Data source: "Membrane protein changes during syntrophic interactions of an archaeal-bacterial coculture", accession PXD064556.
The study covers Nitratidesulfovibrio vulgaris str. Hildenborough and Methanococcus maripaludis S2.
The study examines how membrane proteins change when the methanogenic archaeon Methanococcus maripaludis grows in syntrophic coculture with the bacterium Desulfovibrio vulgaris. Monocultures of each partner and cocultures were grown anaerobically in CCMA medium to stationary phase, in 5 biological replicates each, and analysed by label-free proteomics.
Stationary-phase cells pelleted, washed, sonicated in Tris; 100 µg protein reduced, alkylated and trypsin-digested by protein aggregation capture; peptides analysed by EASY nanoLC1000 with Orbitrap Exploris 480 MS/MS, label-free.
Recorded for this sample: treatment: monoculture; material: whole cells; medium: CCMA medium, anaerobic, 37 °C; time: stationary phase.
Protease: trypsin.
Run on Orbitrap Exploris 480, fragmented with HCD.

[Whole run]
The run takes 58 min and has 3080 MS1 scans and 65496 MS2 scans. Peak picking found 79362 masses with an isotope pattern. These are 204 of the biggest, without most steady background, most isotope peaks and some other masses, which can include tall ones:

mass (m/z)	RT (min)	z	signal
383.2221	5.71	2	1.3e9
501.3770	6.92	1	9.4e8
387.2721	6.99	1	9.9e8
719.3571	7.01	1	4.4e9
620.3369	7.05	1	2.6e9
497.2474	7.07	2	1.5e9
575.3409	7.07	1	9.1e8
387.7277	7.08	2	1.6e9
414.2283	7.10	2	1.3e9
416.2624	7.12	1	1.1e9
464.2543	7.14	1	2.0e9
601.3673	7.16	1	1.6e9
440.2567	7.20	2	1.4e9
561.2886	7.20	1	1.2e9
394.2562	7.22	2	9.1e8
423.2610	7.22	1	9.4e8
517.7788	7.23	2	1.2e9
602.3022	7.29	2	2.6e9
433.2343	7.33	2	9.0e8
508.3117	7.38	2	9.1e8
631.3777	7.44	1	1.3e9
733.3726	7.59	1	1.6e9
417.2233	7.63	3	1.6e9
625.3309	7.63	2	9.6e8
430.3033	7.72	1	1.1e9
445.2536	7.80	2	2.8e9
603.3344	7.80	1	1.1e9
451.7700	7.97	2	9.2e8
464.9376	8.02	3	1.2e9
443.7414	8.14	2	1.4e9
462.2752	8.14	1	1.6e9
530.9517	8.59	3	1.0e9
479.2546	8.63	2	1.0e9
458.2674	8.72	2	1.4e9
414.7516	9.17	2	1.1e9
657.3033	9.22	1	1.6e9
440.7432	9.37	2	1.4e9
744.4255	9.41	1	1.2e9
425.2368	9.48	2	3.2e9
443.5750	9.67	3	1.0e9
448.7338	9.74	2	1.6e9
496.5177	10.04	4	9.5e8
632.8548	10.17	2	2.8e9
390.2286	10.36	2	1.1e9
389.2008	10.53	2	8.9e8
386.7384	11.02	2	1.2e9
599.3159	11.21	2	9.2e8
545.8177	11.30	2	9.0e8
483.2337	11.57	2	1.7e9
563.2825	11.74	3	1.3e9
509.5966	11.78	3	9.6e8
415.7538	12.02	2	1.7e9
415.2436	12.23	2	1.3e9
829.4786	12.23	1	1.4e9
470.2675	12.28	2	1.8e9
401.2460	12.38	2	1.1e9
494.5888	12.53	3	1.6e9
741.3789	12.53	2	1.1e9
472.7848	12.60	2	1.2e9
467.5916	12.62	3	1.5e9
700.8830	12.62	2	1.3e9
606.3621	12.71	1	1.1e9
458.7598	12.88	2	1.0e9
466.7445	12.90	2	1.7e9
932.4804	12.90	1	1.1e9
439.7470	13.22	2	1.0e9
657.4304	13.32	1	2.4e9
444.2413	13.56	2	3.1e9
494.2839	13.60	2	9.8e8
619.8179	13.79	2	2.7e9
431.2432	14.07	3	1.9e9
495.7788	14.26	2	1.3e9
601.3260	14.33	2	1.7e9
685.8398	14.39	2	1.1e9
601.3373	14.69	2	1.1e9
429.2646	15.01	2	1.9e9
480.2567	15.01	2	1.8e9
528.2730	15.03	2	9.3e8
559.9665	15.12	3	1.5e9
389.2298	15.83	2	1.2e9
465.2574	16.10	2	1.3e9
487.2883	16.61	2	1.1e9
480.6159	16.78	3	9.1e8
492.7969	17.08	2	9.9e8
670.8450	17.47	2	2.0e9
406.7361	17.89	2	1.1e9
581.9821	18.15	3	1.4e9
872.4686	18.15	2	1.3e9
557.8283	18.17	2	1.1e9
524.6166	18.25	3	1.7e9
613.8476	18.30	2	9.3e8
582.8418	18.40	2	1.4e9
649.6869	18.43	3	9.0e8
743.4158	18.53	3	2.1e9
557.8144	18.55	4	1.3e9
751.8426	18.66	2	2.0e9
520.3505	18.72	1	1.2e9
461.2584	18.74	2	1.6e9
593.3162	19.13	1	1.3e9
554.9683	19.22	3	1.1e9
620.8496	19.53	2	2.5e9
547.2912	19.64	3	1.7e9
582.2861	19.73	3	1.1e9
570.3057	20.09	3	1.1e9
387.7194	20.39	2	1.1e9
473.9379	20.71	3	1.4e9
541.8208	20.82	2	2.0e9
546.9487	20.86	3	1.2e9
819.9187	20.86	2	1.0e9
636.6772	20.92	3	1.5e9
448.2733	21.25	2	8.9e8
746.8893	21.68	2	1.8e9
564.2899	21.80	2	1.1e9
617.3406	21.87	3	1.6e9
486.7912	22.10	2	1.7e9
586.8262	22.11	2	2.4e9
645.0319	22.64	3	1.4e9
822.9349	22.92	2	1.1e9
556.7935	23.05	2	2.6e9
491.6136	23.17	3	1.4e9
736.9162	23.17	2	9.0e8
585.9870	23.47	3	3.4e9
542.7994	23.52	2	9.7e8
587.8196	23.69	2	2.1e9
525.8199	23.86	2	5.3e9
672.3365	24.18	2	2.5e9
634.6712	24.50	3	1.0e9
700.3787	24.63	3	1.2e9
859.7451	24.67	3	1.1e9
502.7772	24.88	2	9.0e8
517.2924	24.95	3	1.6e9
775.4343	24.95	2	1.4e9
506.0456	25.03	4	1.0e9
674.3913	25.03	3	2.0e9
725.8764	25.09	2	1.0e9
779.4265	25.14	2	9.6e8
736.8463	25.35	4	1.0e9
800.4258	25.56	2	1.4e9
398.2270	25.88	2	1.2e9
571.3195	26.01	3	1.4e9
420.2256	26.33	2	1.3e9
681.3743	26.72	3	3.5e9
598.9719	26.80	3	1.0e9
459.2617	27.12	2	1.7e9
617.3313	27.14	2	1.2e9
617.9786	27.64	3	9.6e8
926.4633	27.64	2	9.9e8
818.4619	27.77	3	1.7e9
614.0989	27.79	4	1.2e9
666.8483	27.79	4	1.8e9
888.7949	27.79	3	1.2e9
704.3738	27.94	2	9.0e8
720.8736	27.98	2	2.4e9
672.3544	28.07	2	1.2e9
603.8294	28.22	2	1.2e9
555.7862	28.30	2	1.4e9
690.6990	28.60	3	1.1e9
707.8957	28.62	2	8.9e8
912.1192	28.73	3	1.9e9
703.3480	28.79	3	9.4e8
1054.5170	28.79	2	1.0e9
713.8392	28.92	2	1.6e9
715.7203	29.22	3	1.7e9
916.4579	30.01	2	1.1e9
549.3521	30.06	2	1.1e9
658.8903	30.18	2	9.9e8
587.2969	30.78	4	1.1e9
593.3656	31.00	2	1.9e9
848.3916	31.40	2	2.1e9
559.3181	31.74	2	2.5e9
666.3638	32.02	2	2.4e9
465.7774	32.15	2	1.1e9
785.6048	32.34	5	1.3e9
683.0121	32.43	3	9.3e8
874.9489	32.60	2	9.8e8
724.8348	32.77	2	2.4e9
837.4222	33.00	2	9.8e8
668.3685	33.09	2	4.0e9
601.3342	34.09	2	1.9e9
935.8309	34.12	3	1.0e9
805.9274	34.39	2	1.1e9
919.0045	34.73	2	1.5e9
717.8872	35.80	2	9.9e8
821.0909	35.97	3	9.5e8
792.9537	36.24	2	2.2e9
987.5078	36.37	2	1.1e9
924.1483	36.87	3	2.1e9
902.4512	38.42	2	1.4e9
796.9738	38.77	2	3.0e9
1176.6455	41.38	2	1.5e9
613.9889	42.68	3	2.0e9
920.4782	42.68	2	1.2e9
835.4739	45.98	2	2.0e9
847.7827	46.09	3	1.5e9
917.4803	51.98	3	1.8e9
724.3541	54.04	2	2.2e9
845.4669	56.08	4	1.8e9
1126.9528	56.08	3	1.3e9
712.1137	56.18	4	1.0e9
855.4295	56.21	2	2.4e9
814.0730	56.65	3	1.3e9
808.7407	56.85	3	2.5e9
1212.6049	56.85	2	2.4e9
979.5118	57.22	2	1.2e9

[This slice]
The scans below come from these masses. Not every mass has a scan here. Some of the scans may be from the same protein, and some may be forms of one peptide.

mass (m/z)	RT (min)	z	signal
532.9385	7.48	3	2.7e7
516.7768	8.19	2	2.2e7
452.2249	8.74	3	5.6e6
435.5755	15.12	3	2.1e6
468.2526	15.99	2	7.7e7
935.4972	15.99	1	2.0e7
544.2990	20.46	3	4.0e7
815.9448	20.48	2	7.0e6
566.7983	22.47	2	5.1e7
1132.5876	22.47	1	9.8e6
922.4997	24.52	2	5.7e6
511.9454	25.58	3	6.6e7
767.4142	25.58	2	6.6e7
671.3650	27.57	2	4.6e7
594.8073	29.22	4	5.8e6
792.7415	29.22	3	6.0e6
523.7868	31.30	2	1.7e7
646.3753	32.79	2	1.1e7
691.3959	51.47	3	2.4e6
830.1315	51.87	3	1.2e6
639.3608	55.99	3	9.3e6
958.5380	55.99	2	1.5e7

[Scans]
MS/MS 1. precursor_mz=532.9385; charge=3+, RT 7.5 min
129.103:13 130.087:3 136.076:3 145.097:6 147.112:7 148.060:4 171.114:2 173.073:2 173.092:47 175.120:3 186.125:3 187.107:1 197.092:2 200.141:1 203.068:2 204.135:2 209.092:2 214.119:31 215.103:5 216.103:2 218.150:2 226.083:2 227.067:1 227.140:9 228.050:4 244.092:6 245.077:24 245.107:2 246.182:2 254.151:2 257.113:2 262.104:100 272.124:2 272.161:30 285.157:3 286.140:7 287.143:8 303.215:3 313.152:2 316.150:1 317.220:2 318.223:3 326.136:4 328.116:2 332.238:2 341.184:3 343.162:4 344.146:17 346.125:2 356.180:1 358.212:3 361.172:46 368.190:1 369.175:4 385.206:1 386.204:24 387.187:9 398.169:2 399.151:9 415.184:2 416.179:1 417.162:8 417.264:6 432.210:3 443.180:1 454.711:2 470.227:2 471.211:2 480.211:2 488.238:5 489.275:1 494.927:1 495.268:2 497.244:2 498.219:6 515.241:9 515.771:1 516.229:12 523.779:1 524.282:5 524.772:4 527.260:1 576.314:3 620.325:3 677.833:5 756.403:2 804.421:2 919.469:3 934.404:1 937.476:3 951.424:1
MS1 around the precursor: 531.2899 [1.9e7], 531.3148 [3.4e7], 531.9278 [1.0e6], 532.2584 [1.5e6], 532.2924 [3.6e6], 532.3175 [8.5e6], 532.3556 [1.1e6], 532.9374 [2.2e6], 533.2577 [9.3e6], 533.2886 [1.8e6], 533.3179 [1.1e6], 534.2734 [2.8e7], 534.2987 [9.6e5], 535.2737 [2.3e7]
Candidate: NKDSYGKDISADKR [high]
From: Transcription initiation factor IIB (tfb, Q6M176)
Peak labels: Imm-Y (136.08), y1 (175.12), y2 (303.22), b8(2+) (454.71), y4 (489.28), y13(3+) (494.93), y9(2+) (495.27), precursor-17(3+) (527.26), y5 (576.31), y11(2+) (620.33), y12(2+) (677.83), y7 (804.42)

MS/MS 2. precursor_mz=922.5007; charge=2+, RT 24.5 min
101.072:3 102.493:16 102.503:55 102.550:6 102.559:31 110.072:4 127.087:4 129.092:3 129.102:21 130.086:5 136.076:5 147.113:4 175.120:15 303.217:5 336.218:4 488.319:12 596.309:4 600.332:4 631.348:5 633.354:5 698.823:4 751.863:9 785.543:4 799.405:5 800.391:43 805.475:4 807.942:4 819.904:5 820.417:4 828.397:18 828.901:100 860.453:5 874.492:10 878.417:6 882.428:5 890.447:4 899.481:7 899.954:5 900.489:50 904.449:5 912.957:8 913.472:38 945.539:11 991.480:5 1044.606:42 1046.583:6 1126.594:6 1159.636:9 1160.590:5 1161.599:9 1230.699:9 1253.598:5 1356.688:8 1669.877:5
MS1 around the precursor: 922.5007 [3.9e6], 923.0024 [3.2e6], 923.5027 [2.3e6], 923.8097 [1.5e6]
Candidate: TQREVADVAGVTEVTIR [very high]
From: Transcription initiation factor IIB (tfb, Q6M176)
Peak labels: Imm-Q (101.07), y1 (175.12), y4 (488.32), b5-18 (596.31), y5-17 (600.33), b7 (800.39), y15(2+) (807.94), y8 (874.49), b8-17 (882.43), y9 (945.54), y10 (1044.61), b11 (1126.59), y11 (1159.64), b13 (1356.69), b16 (1669.88)

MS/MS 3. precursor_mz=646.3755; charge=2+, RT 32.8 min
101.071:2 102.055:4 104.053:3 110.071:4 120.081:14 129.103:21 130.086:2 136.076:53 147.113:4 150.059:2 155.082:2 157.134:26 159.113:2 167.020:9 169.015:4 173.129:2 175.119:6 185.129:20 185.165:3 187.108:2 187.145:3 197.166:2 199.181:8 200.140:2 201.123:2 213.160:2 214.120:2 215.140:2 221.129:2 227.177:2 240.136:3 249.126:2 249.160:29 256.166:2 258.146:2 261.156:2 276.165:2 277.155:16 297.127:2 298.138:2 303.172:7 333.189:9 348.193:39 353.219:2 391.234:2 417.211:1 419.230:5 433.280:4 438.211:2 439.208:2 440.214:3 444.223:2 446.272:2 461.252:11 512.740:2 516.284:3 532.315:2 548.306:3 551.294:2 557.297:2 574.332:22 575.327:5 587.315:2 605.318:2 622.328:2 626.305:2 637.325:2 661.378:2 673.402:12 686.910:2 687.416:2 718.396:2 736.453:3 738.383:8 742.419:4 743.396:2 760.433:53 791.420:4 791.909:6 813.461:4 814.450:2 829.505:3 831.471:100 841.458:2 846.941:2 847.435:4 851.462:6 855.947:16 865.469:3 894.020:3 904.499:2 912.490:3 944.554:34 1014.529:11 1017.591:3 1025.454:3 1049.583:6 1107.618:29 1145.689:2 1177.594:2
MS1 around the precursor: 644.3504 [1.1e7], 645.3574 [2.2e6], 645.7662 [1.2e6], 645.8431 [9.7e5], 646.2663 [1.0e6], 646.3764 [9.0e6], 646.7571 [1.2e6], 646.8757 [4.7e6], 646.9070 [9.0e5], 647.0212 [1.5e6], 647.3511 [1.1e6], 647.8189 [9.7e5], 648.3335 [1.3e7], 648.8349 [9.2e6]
Candidate: AIYIASVLQGTR [very high]
From: Transcription initiation factor IIB (tfb, Q6M176)
Peak labels: Imm-Q (101.07), Imm-Y (136.08), a2 (157.13), int(SV-28) (159.11), y1 (175.12), b2 (185.13), int(VL-28) (185.17), int(SV) (187.11), int(VL) (213.16), int(ASV-18) (240.14), int(IY-28) (249.16), int(ASV) (258.15), y2 (276.17), int(IY) (277.16), y3 (333.19), b3 (348.19), y4-17 (444.22), y4 (461.25), b5 (532.32), y5 (574.33), y6 (673.40), y7-18 (742.42), y7 (760.43), y8-18 (813.46), y8-17 (814.45), y8 (831.47), y9 (944.55), y10 (1107.62)

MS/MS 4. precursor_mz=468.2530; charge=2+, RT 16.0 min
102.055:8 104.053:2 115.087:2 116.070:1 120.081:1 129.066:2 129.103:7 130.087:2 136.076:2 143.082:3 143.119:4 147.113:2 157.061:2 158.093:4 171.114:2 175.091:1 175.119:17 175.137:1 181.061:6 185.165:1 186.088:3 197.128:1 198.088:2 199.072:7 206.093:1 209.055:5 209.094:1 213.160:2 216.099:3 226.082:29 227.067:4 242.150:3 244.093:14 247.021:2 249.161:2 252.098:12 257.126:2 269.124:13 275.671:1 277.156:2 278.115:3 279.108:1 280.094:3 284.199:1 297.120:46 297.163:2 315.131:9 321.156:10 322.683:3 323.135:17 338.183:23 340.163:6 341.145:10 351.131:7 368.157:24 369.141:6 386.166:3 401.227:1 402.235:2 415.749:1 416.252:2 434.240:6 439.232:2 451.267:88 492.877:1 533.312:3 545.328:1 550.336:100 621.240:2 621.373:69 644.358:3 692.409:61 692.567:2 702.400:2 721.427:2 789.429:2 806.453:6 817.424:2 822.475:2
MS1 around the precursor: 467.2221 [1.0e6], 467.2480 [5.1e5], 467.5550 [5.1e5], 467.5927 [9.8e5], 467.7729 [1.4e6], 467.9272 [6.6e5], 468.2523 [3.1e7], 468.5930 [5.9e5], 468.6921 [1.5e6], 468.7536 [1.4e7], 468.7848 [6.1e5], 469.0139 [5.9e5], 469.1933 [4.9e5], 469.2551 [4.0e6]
Candidate: ENAAVLYR [very high]
From: Transcription initiation factor IIB (tfb, Q6M176)
Peak labels: a1 (102.06), int(AA-28) (115.09), Imm-Y (136.08), int(AA) (143.08), int(AV-28) (143.12), y1-17 (158.09), int(AV) (171.11), y1 (175.12), int(VL-28) (185.17), int(NA) (186.09), int(VL) (213.16), a2 (216.10), b2-18 (226.08), b2-17 (227.07), int(AAV) (242.15), b2 (244.09), int(LY-28) (249.16), int(NAA) (257.13), y4(2+) (275.67), int(LY) (277.16), int(AVL) (284.20), b3-18 (297.12), b3 (315.13), y2-17 (321.16), y2 (338.18), b4-18 (368.16), b4-17 (369.14), b4 (386.17), y3-17 (434.24), y3 (451.27), y4-17 (533.31), y4 (550.34), y5 (621.37), y6 (692.41), y7-17 (789.43), y7 (806.45)

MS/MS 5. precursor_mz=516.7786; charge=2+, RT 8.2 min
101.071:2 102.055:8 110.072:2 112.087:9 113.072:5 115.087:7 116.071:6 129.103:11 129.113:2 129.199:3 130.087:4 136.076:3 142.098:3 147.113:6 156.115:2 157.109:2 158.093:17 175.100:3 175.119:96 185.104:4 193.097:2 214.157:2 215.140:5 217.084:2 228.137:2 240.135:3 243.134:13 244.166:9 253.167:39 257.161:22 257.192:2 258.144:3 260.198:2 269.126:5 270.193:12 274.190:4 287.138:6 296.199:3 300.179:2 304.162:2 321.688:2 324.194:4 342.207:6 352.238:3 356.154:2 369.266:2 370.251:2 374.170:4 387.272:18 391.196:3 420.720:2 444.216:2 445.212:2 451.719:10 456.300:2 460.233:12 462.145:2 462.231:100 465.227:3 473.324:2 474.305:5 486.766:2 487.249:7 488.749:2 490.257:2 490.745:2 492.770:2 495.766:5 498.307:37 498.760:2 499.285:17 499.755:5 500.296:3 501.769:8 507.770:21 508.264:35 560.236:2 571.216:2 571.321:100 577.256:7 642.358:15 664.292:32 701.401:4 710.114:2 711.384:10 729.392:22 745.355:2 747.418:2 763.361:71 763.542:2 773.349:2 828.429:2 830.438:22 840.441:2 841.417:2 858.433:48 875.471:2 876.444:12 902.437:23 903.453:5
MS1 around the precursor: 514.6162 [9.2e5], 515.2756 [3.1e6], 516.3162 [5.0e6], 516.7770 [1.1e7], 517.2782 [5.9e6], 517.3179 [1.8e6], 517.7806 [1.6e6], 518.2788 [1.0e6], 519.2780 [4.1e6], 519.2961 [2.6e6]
Candidate: IRVSDASER [very high]
From: Transcription initiation factor IIB (tfb, Q6M176)
Peak labels: Imm-E (102.06), Imm-R-17 (112.09), Imm-R (129.11), y1-18 (157.11), y1-17 (158.09), y1 (175.12), int(SE) (217.08), b2-17 (253.17), b2 (270.19), y2-17 (287.14), y2 (304.16), b3-17 (352.24), y3-17 (374.17), y3 (391.20), b8-18(2+) (420.72), y8-17(2+) (451.72), y8(2+) (460.23), y4 (462.23), precursor-18(2+) (507.77), precursor-17(2+) (508.26), y5-17 (560.24), b5 (571.32), y5 (577.26), b6 (642.36), y6 (664.29), b7-18 (711.38), b7 (729.39), y7-18 (745.36), y7 (763.36), a8 (830.44), b8 (858.43), y8-17 (902.44)

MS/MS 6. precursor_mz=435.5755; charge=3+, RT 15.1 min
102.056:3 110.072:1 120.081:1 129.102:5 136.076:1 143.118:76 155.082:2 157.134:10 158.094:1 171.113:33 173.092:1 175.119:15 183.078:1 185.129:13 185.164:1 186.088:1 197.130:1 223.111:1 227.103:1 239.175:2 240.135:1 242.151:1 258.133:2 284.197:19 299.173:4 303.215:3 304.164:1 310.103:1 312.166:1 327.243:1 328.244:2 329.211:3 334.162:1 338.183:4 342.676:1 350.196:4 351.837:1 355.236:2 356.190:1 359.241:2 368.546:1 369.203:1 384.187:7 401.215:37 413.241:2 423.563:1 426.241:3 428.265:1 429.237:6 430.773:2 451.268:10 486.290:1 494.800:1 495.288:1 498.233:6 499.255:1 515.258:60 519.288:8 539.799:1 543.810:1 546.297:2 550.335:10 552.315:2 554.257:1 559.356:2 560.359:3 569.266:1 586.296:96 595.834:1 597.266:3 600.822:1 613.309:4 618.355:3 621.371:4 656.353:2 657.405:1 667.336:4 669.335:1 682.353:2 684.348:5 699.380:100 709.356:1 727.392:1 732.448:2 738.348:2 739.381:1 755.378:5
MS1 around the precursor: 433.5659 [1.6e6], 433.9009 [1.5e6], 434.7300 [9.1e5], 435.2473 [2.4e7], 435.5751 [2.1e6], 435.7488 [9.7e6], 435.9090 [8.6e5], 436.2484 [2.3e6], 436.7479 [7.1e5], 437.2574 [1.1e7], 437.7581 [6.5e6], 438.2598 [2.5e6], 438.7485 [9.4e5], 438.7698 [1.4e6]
Compared with scan 4, the neutral mass is about 369.21 Da heavier. Shared peaks include scan 4's y1, y2, y3, y4 and y5. Shifted by that mass: scan 4's b2 to 613.31 (b5 here), b3 to 684.35 (b6 here), b4 to 755.38 (b7 here).
Candidate: NVRENAAVLYR [high]
From: Transcription initiation factor IIB (tfb, Q6M176)
Peak labels: Imm-E (102.06), Imm-Y (136.08), y1-17 (158.09), y1 (175.12), b6-17(2+) (334.16), y2 (338.18), b6(2+) (342.68), y3 (451.27), b4 (499.26), y9(2+) (546.30), y4 (550.34), y10(2+) (595.83), b5 (613.31), y5 (621.37), a6 (656.35), b6 (684.35), b7-17 (738.35), b7 (755.38)
Apparently also in the isolation window: GILANPER, charge 2, m/z 435.25; its peaks: b2 (171.11), b3 (284.20), y2 (304.16), b4 (355.24), y3 (401.22), y4 (515.26), y5 (586.30), y6 (699.38)

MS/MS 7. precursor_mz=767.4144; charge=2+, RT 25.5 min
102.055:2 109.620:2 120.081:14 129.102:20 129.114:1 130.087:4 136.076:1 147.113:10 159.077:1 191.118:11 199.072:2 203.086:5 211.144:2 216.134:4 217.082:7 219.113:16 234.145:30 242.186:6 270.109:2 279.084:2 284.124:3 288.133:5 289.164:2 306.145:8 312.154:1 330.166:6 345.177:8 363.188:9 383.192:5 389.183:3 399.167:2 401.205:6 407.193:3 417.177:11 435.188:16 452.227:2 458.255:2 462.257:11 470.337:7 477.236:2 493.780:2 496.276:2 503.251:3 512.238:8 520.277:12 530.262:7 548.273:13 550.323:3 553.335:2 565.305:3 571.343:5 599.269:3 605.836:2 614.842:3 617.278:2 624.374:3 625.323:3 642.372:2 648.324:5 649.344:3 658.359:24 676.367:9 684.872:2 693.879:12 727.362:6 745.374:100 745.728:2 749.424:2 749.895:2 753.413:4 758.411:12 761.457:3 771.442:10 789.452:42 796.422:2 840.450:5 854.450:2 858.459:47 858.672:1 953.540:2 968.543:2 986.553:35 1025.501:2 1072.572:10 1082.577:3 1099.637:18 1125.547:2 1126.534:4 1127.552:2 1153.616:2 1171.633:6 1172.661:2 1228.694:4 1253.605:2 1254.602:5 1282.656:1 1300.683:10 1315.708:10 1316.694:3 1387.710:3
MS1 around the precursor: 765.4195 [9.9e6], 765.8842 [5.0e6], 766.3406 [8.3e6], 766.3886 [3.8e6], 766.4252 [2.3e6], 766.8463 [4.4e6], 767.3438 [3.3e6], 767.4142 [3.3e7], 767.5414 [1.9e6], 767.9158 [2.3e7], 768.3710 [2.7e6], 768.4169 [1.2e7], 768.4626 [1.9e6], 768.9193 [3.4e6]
Candidate: FASELKLPGEVESK [very high]
From: Transcription initiation factor IIB (tfb, Q6M176)
Peak labels: Imm-E (102.06), Imm-F (120.08), y1-18 (129.10), y1-17 (130.09), y1 (147.11), int(AS) (159.08), a2 (191.12), int(SE-18) (199.07), int(LP) (211.14), y2-18 (216.13), int(SE) (217.08), b2 (219.11), y2 (234.15), int(LK) (242.19), int(PGE) (284.12), b3-18 (288.13), b3 (306.15), int(SEL-18) (312.15), int(SEL) (330.17), y3-18 (345.18), y3 (363.19), int(PGEV) (383.19), int(ASEL) (401.21), a4 (407.19), b4-18 (417.18), b4 (435.19), y4 (462.26), y9(2+) (493.78), int(PGEVE) (512.24), a5 (520.28), b5-18 (530.26), b5 (548.27), y10(2+) (550.32), int(PGEVES) (599.27), y11-18(2+) (605.84), y11(2+) (614.84), y6 (648.32), y12(2+) (658.36), b6 (676.37), y13-18(2+) (684.87), y13(2+) (693.88), y7-18 (727.36), y7 (745.37), precursor-18(2+) (758.41), a7 (761.46), b7-18 (771.44), b7 (789.45), y8-18 (840.45), y8 (858.46), y9-18 (968.54), y9 (986.55), b10 (1072.57), y10 (1099.64), b11-18 (1153.62), b11 (1171.63), b12 (1300.68), y12 (1315.71), b13 (1387.71)

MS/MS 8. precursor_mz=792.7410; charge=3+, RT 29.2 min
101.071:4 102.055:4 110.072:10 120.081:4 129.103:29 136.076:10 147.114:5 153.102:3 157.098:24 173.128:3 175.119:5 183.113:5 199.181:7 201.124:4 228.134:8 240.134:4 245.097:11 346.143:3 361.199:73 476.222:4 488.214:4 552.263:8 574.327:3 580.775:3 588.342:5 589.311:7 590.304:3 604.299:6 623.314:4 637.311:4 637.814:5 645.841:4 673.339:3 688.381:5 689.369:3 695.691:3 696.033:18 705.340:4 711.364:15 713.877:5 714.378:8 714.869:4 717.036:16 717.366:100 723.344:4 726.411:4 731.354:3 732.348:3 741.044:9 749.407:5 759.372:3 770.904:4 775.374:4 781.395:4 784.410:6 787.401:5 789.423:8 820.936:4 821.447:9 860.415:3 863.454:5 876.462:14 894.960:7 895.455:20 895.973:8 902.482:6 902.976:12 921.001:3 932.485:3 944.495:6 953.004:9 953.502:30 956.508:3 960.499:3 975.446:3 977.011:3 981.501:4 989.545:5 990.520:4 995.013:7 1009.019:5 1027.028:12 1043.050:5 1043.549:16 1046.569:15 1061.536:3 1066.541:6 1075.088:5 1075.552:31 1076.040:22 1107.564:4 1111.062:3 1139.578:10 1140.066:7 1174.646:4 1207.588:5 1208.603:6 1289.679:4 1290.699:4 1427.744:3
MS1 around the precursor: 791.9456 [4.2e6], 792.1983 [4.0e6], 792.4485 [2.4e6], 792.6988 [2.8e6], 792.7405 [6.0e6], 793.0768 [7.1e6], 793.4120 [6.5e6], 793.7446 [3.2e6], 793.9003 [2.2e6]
Candidate: VGAPM(ox)TYTIHDKGLSTVIDWR [very high]
From: Transcription initiation factor IIB (tfb, Q6M176)
Peak labels: Imm-H (110.07), a2 (129.10), Imm-Y (136.08), b2 (157.10), y1 (175.12), b3 (228.13), int(PM(ox)T) (346.14), y2 (361.20), y3 (476.22), y4 (589.31), y5 (688.38), y12(2+) (713.88), y18(3+) (717.04), int(PM(ox)TYTI) (723.34), y6 (789.42), y14(2+) (820.94), y7 (876.46), y15(2+) (902.48), y15(2+) isotope (902.98), y16-17(2+) (944.50), y16(2+) (953.00), y8 (989.55), y9 (1046.57), y18-17(2+) (1066.54), y10 (1174.65), y11 (1289.68)

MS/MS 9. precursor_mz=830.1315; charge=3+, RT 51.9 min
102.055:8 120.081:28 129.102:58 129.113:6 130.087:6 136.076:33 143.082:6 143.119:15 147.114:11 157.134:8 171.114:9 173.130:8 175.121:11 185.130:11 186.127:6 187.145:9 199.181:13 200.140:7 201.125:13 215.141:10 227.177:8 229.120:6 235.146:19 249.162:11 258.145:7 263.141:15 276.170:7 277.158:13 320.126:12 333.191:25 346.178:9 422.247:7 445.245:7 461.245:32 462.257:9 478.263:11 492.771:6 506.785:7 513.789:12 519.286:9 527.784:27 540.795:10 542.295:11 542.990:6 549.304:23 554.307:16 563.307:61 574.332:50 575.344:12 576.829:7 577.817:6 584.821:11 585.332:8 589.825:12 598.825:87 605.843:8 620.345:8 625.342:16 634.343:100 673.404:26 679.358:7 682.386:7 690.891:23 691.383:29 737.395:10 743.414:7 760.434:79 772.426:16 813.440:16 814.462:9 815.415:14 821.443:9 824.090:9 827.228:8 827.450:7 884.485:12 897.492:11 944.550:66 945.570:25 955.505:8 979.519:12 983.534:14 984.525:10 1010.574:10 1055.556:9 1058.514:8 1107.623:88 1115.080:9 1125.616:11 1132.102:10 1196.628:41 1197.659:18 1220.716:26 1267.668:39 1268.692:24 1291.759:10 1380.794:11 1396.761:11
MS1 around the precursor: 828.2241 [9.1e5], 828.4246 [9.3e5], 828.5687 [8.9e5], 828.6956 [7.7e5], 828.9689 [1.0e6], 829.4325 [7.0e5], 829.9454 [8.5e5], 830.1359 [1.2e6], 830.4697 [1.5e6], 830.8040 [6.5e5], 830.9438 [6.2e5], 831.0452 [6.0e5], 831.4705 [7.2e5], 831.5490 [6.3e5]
Candidate: GLTSGRGPTGVAAAAIYIASVLQGTR via the M+1 peak [very high]
From: Transcription initiation factor IIB (tfb, Q6M176)
Peak labels: Imm-R (129.11), Imm-Y (136.08), int(AA) (143.08), a2 (143.12), int(AI-28) (157.13), b2 (171.11), y1 (175.12), int(AI) (185.13), int(LT-28) (187.15), int(LT) (215.14), int(IY-28) (249.16), int(TGV) (258.15), y2 (276.17), int(IY) (277.16), y3 (333.19), y4 (461.25), b12-17(2+) (519.29), b12(2+) (527.78), y10(2+) (554.31), b13(2+) (563.31), y5 (574.33), b14-18(2+) (589.83), b14(2+) (598.83), b15-18(2+) (625.34), b15(2+) (634.34), y6 (673.40), b16-17(2+) (682.39), b16(2+) (690.89), y7-17 (743.41), y7 (760.43), b17(2+) (772.43), y8-17 (814.46), b9 (827.45), y9 (944.55), b11 (983.53), y10 (1107.62), b13 (1125.62), b14 (1196.63), y11 (1220.72), b15 (1267.67), y12 (1291.76), b16 (1380.79)

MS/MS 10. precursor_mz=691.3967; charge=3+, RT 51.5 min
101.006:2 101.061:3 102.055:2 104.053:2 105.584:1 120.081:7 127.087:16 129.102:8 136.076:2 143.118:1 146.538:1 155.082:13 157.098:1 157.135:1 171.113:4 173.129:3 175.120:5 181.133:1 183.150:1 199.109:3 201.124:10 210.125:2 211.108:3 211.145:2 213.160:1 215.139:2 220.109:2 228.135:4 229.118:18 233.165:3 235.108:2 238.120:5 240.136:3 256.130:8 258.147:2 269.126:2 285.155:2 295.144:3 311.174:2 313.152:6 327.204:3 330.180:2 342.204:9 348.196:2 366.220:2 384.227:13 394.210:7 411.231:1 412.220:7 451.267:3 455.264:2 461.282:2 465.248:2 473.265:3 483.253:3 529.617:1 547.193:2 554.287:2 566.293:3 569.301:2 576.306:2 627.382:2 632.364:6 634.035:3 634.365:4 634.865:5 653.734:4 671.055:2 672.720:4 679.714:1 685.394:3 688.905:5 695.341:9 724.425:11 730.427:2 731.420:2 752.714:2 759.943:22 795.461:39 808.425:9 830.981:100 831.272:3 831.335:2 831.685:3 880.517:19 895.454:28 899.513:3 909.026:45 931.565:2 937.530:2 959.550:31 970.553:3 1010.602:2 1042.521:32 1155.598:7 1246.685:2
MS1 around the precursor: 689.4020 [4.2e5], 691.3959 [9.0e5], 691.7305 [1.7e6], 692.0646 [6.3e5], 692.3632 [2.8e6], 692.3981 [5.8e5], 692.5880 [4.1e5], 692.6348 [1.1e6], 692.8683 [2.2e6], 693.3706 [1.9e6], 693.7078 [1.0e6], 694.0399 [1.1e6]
Candidate: GPTGVAAAAIYIASVLQGTRR [very high]
From: Transcription initiation factor IIB (tfb, Q6M176)
Peak labels: a2 (127.09), int(GV-28) (129.10), Imm-Y (136.08), int(VA-28) (143.12), b2 (155.08), int(GV) (157.10), int(VA) (171.11), y1 (175.12), int(PT) (199.11), int(VL) (213.16), a3 (228.14), b3-18 (238.12), int(TGV-18) (240.14), b3 (256.13), int(TGV) (258.15), a4 (285.16), b4-18 (295.14), b4 (313.15), int(AAAI) (327.20), int(AIY) (348.20), a5 (384.23), b5-18 (394.21), b5 (412.22), a6 (455.26), b6-18 (465.25), b6 (483.25), y11(2+) (632.36), precursor-18(3+) (685.39), y12(2+) (688.91), y13(2+) (724.43), y6 (730.43), y14(2+) (759.94), y15(2+) (795.46), y16(2+) (830.98), y17(2+) (880.52), y8-17 (899.51), y18(2+) (909.03), y19(2+) (959.55), y9-17 (970.55), y11-17 (1246.69)
Apparently also in the isolation window: DLLFSIEDYLR, charge 2, m/z 692.37; its peaks: b2 (229.12), b3 (342.20), y3 (451.27), y4 (566.29), b5 (576.31), y5 (695.34), y6 (808.43), y7 (895.45), y8 (1042.52)

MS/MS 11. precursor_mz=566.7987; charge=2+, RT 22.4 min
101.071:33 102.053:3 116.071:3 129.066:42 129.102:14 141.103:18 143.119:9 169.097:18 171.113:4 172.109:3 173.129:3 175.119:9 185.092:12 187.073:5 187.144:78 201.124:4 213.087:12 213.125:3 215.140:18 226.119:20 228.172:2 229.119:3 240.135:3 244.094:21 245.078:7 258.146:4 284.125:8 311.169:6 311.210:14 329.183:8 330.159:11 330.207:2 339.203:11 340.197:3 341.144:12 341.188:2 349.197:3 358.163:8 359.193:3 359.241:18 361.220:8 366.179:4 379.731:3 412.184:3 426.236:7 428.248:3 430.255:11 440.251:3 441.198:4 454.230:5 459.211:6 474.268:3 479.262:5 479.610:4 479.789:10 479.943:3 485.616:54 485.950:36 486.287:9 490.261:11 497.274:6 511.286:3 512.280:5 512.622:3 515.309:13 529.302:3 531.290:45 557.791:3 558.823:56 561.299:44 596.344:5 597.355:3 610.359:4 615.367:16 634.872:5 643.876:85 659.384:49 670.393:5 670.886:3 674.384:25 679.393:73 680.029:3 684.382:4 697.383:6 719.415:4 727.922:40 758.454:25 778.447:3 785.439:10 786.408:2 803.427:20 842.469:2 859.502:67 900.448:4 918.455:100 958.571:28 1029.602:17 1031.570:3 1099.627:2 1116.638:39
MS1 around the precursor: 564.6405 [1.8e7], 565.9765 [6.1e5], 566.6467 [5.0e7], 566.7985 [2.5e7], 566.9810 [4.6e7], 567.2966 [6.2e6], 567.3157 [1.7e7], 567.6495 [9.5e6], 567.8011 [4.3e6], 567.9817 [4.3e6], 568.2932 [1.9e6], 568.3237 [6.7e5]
Candidate: TLDEIAEVSR [very high]
From: Transcription initiation factor IIB (tfb, Q6M176)
Peak labels: y1 (175.12), a2 (187.14), b2 (215.14), y6-17(2+) (329.18), int(LDE) (358.16), y3 (361.22), b4-18 (441.20), b4 (459.21), y4 (490.26), precursor-18(2+) (557.79), y5 (561.30), y6 (674.38), y7-17 (786.41), y7 (803.43), y8-18 (900.45), y8 (918.46)
Apparently also in the isolation window: GADPAGISAVTVKGDIAR, charge 3, m/z 566.65; its peaks: b2 (129.07), b3 (244.09), b4 (341.14), y3 (359.24), b5 (412.18), y4 (474.27), y5 (531.29), y6 (659.38), y7 (758.45), y8 (859.50), y9 (958.57), y10 (1029.60), y11 (1116.64)

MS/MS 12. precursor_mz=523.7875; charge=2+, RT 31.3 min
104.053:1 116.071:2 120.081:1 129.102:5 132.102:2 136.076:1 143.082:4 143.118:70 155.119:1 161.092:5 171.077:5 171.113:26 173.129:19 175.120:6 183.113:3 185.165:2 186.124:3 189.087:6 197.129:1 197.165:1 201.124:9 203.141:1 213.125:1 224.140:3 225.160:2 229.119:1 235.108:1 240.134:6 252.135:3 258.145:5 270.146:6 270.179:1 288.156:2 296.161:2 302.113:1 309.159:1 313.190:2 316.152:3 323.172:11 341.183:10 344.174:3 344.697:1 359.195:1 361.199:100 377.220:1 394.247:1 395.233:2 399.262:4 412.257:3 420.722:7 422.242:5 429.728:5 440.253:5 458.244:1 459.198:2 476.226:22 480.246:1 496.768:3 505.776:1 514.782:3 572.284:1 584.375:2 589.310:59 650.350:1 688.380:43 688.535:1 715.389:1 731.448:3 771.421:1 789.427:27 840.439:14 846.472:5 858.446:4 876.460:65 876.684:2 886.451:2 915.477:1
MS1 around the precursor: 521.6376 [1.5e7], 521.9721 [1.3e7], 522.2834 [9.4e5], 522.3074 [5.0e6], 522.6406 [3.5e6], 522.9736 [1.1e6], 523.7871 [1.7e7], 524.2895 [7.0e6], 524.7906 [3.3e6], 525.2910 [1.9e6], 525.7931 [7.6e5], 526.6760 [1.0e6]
Compared with scan 8, the neutral mass is about 1329.64 Da lighter. Shared peaks include scan 8's y1, y2, y3, y4, y5, y6 and y7.
Candidate: GLSTVIDWR [very high]
From: Transcription initiation factor IIB (tfb, Q6M176)
Peak labels: a2 (143.12), int(ST-28) (161.09), int(ST-18) (171.08), b2 (171.11), int(LS-28) (173.13), y1 (175.12), int(LS-18) (183.11), int(ST) (189.09), int(LS) (201.12), int(ID) (229.12), b3-18 (240.13), b3 (258.15), int(STV-18) (270.15), int(STV) (288.16), int(DW) (302.11), b4-18 (341.18), y2-17 (344.17), y5(2+) (344.70), b4 (359.20), y2 (361.20), y7-18(2+) (429.73), b5-18 (440.25), y3-17 (459.20), y3 (476.23), precursor-18(2+) (514.78), y4-17 (572.28), y4 (589.31), y5 (688.38), y6-18 (771.42), y6 (789.43), y7-18 (858.45), y7 (876.46)

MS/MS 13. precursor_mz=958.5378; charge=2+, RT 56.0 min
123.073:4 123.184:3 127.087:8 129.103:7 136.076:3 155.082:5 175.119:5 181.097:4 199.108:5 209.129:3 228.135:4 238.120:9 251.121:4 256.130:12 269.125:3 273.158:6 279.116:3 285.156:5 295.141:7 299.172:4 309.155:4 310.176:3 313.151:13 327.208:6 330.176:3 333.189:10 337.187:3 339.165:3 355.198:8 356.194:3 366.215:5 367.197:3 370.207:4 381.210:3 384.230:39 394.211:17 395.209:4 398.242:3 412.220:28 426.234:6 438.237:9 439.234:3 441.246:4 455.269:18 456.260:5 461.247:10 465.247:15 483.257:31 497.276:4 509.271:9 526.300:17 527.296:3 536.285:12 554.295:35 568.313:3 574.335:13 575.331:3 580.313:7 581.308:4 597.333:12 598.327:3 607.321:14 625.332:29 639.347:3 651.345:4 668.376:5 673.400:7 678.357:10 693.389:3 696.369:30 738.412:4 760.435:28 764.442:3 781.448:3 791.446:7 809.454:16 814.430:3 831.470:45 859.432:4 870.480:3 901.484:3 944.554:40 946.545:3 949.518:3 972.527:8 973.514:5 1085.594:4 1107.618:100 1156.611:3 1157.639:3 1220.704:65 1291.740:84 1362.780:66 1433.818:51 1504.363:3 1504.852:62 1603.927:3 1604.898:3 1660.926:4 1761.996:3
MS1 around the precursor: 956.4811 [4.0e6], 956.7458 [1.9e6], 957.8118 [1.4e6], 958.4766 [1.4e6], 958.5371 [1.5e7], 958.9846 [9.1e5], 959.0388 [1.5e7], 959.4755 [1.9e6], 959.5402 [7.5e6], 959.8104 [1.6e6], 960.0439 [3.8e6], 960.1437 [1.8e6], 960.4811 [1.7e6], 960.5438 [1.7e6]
Relative to scan 10, the neutral mass is about 156.11 Da lighter. Recurring here: that scan's b2, b3, b4, b5, b6 and y1.
Candidate: GPTGVAAAAIYIASVLQGTR [very high]
From: Transcription initiation factor IIB (tfb, Q6M176)
Peak labels: a2 (127.09), Imm-Y (136.08), b2 (155.08), y1 (175.12), int(PT-18) (181.10), int(PT) (199.11), a3 (228.14), b3-18 (238.12), b3 (256.13), a4 (285.16), b4-18 (295.14), int(LQG) (299.17), b4 (313.15), y3 (333.19), int(PTGV) (355.20), b5-18 (394.21), int(VLQG) (398.24), b5 (412.22), int(PTGVA) (426.23), y4 (461.25), b6-18 (465.25), b6 (483.26), int(PTGVAA) (497.28), a7 (526.30), b7-18 (536.29), b7 (554.30), y5 (574.34), a8 (597.33), b8-18 (607.32), b8 (625.33), a9 (668.38), y6 (673.40), b9-18 (678.36), b9 (696.37), y7 (760.44), b10-18 (791.45), b10 (809.45), y8 (831.47), y9 (944.55), b12 (1085.59), y10 (1107.62), y11 (1220.70), y12 (1291.74), y13 (1362.78), y14 (1433.82), y15 (1504.85), y16 (1603.93), y18 (1762.00)

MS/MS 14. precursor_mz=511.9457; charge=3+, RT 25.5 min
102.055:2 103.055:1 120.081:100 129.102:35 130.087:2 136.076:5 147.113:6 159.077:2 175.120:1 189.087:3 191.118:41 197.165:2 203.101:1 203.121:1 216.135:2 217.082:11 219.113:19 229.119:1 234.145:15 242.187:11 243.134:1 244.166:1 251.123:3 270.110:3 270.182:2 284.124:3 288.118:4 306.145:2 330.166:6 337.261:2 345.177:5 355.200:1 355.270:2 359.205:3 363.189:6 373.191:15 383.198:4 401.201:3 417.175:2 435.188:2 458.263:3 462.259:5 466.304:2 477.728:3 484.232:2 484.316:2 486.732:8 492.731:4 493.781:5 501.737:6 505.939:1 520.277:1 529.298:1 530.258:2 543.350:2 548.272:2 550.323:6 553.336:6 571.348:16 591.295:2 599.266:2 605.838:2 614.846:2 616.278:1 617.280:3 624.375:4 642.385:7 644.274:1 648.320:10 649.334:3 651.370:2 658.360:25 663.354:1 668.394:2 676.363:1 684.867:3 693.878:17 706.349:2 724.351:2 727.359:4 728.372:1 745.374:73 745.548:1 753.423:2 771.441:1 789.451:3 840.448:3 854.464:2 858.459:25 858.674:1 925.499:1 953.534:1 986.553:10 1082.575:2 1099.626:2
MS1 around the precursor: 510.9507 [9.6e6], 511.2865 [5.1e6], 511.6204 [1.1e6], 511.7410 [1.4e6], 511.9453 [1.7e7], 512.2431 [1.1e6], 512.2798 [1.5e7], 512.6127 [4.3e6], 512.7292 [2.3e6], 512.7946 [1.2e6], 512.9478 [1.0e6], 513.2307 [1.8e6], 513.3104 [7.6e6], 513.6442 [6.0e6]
The same neutral mass as scan 7, at another charge and at about the same time. The peaks in common include scan 7's y7, y8, y9, y9(2+), y10(2+), y11(2+), y12(2+) and y13(2+).
Candidate: FASELKLPGEVESK [very high]
From: Transcription initiation factor IIB (tfb, Q6M176)
Peak labels: Imm-E (102.06), Imm-F (120.08), y1-18 (129.10), y1-17 (130.09), y1 (147.11), int(AS) (159.08), int(SE-28) (189.09), a2 (191.12), y2-18 (216.14), int(SE) (217.08), b2 (219.11), int(EV) (229.12), y2 (234.15), int(LK) (242.19), int(EL) (243.13), int(ASE-18) (270.11), int(PGE) (284.12), int(ASE) (288.12), b3 (306.15), int(SEL) (330.17), y3-18 (345.18), int(LKL) (355.27), y3 (363.19), y7(2+) (373.19), int(ASEL) (401.20), b4-18 (417.18), b4 (435.19), int(SELK) (458.26), y4 (462.26), int(ELKL) (484.32), y9(2+) (493.78), precursor-18(3+) (505.94), a5 (520.28), b5-18 (530.26), b5 (548.27), y10(2+) (550.32), y5 (591.30), int(PGEVES) (599.27), y11-18(2+) (605.84), y11(2+) (614.85), y6 (648.32), y12(2+) (658.36), b6 (676.36), y13-18(2+) (684.87), y13(2+) (693.88), y7-18 (727.36), y7 (745.37), b7-18 (771.44), b7 (789.45), y8-18 (840.45), y8 (858.46), y9 (986.55)

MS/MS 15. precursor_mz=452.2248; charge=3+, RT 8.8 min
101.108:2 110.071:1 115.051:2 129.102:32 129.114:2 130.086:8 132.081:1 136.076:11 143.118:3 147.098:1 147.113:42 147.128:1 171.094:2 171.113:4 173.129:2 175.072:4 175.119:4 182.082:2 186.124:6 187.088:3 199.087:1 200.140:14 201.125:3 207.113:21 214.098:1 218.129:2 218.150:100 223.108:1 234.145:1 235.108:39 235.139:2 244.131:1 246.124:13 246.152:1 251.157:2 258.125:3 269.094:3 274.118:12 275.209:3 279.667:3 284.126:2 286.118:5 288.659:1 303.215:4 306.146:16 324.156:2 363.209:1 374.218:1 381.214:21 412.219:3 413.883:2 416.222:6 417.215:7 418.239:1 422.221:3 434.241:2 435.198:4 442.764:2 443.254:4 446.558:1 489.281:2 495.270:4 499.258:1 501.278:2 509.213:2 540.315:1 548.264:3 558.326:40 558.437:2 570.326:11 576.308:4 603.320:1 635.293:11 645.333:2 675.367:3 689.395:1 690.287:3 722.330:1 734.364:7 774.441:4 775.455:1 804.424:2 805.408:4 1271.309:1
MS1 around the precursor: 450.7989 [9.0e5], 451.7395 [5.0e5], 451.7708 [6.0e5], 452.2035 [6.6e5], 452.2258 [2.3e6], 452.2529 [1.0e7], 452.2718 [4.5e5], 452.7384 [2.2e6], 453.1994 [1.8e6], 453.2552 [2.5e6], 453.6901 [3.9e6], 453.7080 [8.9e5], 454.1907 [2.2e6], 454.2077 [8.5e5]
Relative to scan 1, the neutral mass is about 242.14 Da lighter. Recurring here: that scan's y1, y2, y4, y5, y7 and y9(2+).
Candidate: DSYGKDISADKR [high]
From: Transcription initiation factor IIB (tfb, Q6M176)
Peak labels: Imm-K (101.11), Imm-R (129.11), Imm-Y (136.08), a2 (175.07), y1 (175.12), y5(2+) (288.66), y2 (303.22), y11(3+) (413.88), y3 (418.24), precursor-17(3+) (446.56), y4 (489.28), y9(2+) (495.27), y5 (576.31), y6 (689.40), y7 (804.42)

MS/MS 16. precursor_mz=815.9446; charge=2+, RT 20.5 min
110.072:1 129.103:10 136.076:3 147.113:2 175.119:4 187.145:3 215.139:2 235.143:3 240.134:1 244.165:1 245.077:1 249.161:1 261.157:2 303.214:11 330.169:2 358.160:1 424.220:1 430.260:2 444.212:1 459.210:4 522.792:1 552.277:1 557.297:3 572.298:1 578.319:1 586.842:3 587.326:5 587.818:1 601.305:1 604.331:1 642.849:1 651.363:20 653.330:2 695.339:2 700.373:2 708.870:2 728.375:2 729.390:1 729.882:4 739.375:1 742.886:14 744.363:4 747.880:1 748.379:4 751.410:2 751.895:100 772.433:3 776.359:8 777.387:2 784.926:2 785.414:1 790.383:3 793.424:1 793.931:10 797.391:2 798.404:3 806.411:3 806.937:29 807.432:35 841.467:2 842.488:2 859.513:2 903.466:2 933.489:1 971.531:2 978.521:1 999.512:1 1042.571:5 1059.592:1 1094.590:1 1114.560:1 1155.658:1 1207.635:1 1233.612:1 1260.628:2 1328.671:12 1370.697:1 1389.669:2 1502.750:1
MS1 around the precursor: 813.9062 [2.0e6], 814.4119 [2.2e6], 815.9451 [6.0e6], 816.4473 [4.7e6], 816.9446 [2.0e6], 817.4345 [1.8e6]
Compared with scan 11, the neutral mass is about 498.29 Da heavier. The peaks in common include scan 11's b2 and b4. Moved by the same mass: scan 11's y3 to 859.51 (y7 here), y5 to 1059.59 (y9 here).
Candidate: TLDEIAEVSRVDRK [very high]
From: Transcription initiation factor IIB (tfb, Q6M176)
Peak labels: y1-18 (129.10), y1 (147.11), a2 (187.15), b2 (215.14), int(DE) (245.08), y2 (303.21), b3 (330.17), int(LDE) (358.16), y7(2+) (430.26), b4 (459.21), b5 (572.30), y10(2+) (586.84), y11-17(2+) (642.85), y11(2+) (651.36), y12(2+) (708.87), b13(2+) (742.89), precursor-18(2+) (806.94), precursor-17(2+) (807.43), y7-17 (842.49), y7 (859.51), y8-17 (971.53), y9-17 (1042.57), y9 (1059.59), y10-17 (1155.66), b12 (1328.67)
Apparently also in the isolation window: KLEDELLHTQYNK, charge 2, m/z 815.94; its peaks: y2 (261.16), y3 (424.22), y4 (552.28), y5 (653.33), y6 (790.38), b7 (841.47), y7 (903.47), b8 (978.52), b10 (1207.64), y10 (1260.63), b11 (1370.70), y11 (1389.67), y12 (1502.75)

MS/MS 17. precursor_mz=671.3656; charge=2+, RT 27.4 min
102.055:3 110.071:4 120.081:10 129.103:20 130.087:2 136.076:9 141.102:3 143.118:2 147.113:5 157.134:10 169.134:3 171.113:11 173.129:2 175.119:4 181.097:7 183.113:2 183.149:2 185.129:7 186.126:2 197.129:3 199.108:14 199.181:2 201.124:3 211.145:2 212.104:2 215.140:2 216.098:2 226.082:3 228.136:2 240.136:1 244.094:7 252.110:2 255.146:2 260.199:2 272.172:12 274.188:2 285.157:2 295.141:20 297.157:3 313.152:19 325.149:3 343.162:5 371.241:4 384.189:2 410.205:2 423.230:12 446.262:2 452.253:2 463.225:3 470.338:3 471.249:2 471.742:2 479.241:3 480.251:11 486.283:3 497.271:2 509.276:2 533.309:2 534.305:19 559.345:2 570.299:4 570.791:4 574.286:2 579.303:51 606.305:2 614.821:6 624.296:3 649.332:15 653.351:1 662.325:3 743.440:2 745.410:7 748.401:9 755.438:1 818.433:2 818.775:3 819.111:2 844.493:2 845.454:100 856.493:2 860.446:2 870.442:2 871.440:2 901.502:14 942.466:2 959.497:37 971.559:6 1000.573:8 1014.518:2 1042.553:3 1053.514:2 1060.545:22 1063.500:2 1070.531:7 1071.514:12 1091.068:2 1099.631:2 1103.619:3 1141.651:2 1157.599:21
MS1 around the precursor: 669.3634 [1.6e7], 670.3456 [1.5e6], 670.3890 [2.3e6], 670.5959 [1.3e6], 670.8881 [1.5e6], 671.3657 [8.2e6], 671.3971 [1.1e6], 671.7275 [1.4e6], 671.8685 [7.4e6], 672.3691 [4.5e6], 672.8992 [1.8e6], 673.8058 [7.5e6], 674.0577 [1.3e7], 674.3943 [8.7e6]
Candidate: LAPTNPVDYVPR [very high]
From: Transcription initiation factor IIB (tfb, Q6M176)
Peak labels: Imm-Y (136.08), a2 (157.13), int(PV-28) (169.13), int(PT-28) (171.11), y1 (175.12), int(PT-18) (181.10), b2 (185.13), int(PV) (197.13), int(PT) (199.11), int(NP) (212.10), int(TN) (216.10), y2-17 (255.15), y2 (272.17), int(PTN-18) (295.14), int(PTN) (313.15), y3 (371.24), int(APTN) (384.19), int(PTNP) (410.21), y7(2+) (423.23), y8-18(2+) (471.25), y8-17(2+) (471.74), y8(2+) (480.25), b5 (497.27), int(PTNPV) (509.28), y4 (534.31), y10-18(2+) (570.30), y10-17(2+) (570.79), int(PVDYV) (574.29), y10(2+) (579.30), y11-17(2+) (606.31), y11(2+) (614.82), int(PTNPVD) (624.30), y5 (649.33), y6 (748.40), y7 (845.45), y8-17 (942.47), y8 (959.50), y9 (1060.55), y10 (1157.60)

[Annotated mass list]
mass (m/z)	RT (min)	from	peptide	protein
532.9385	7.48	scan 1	NKDSYGKDISADKR	tfb
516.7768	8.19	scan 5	IRVSDASER	tfb
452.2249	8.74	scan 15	DSYGKDISADKR	tfb
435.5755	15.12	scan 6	NVRENAAVLYR	tfb
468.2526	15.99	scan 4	ENAAVLYR	tfb
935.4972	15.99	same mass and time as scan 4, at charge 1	ENAAVLYR	tfb
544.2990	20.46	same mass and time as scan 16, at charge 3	TLDEIAEVSRVDRK	tfb
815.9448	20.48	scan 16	TLDEIAEVSRVDRK	tfb
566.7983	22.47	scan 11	TLDEIAEVSR	tfb
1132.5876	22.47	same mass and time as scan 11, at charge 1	TLDEIAEVSR	tfb
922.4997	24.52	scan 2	TQREVADVAGVTEVTIR	tfb
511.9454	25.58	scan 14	FASELKLPGEVESK	tfb
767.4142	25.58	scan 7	FASELKLPGEVESK	tfb
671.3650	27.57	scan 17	LAPTNPVDYVPR	tfb
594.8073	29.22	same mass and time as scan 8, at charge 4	VGAPM(ox)TYTIHDKGLSTVIDWR	tfb
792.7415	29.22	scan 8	VGAPM(ox)TYTIHDKGLSTVIDWR	tfb
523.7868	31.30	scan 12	GLSTVIDWR	tfb
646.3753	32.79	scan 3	AIYIASVLQGTR	tfb
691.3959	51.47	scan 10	GPTGVAAAAIYIASVLQGTRR	tfb
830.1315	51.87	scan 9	GLTSGRGPTGVAAAAIYIASVLQGTR via the M+1 peak	tfb
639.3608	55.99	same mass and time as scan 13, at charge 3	GPTGVAAAAIYIASVLQGTR	tfb
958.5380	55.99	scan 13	GPTGVAAAAIYIASVLQGTR	tfb

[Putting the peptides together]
- Scans 1, 2, 3, 4, 5, 6, 7, 8, 9, 10, 11, 12, 13, 14, 15, 16 and 17: 16 peptides of Transcription initiation factor IIB (tfb, Q6M176). These scans cover residues 94-128, 141-149, 170-180, 213-226, 243-268 and 280-323 of its 339 residues.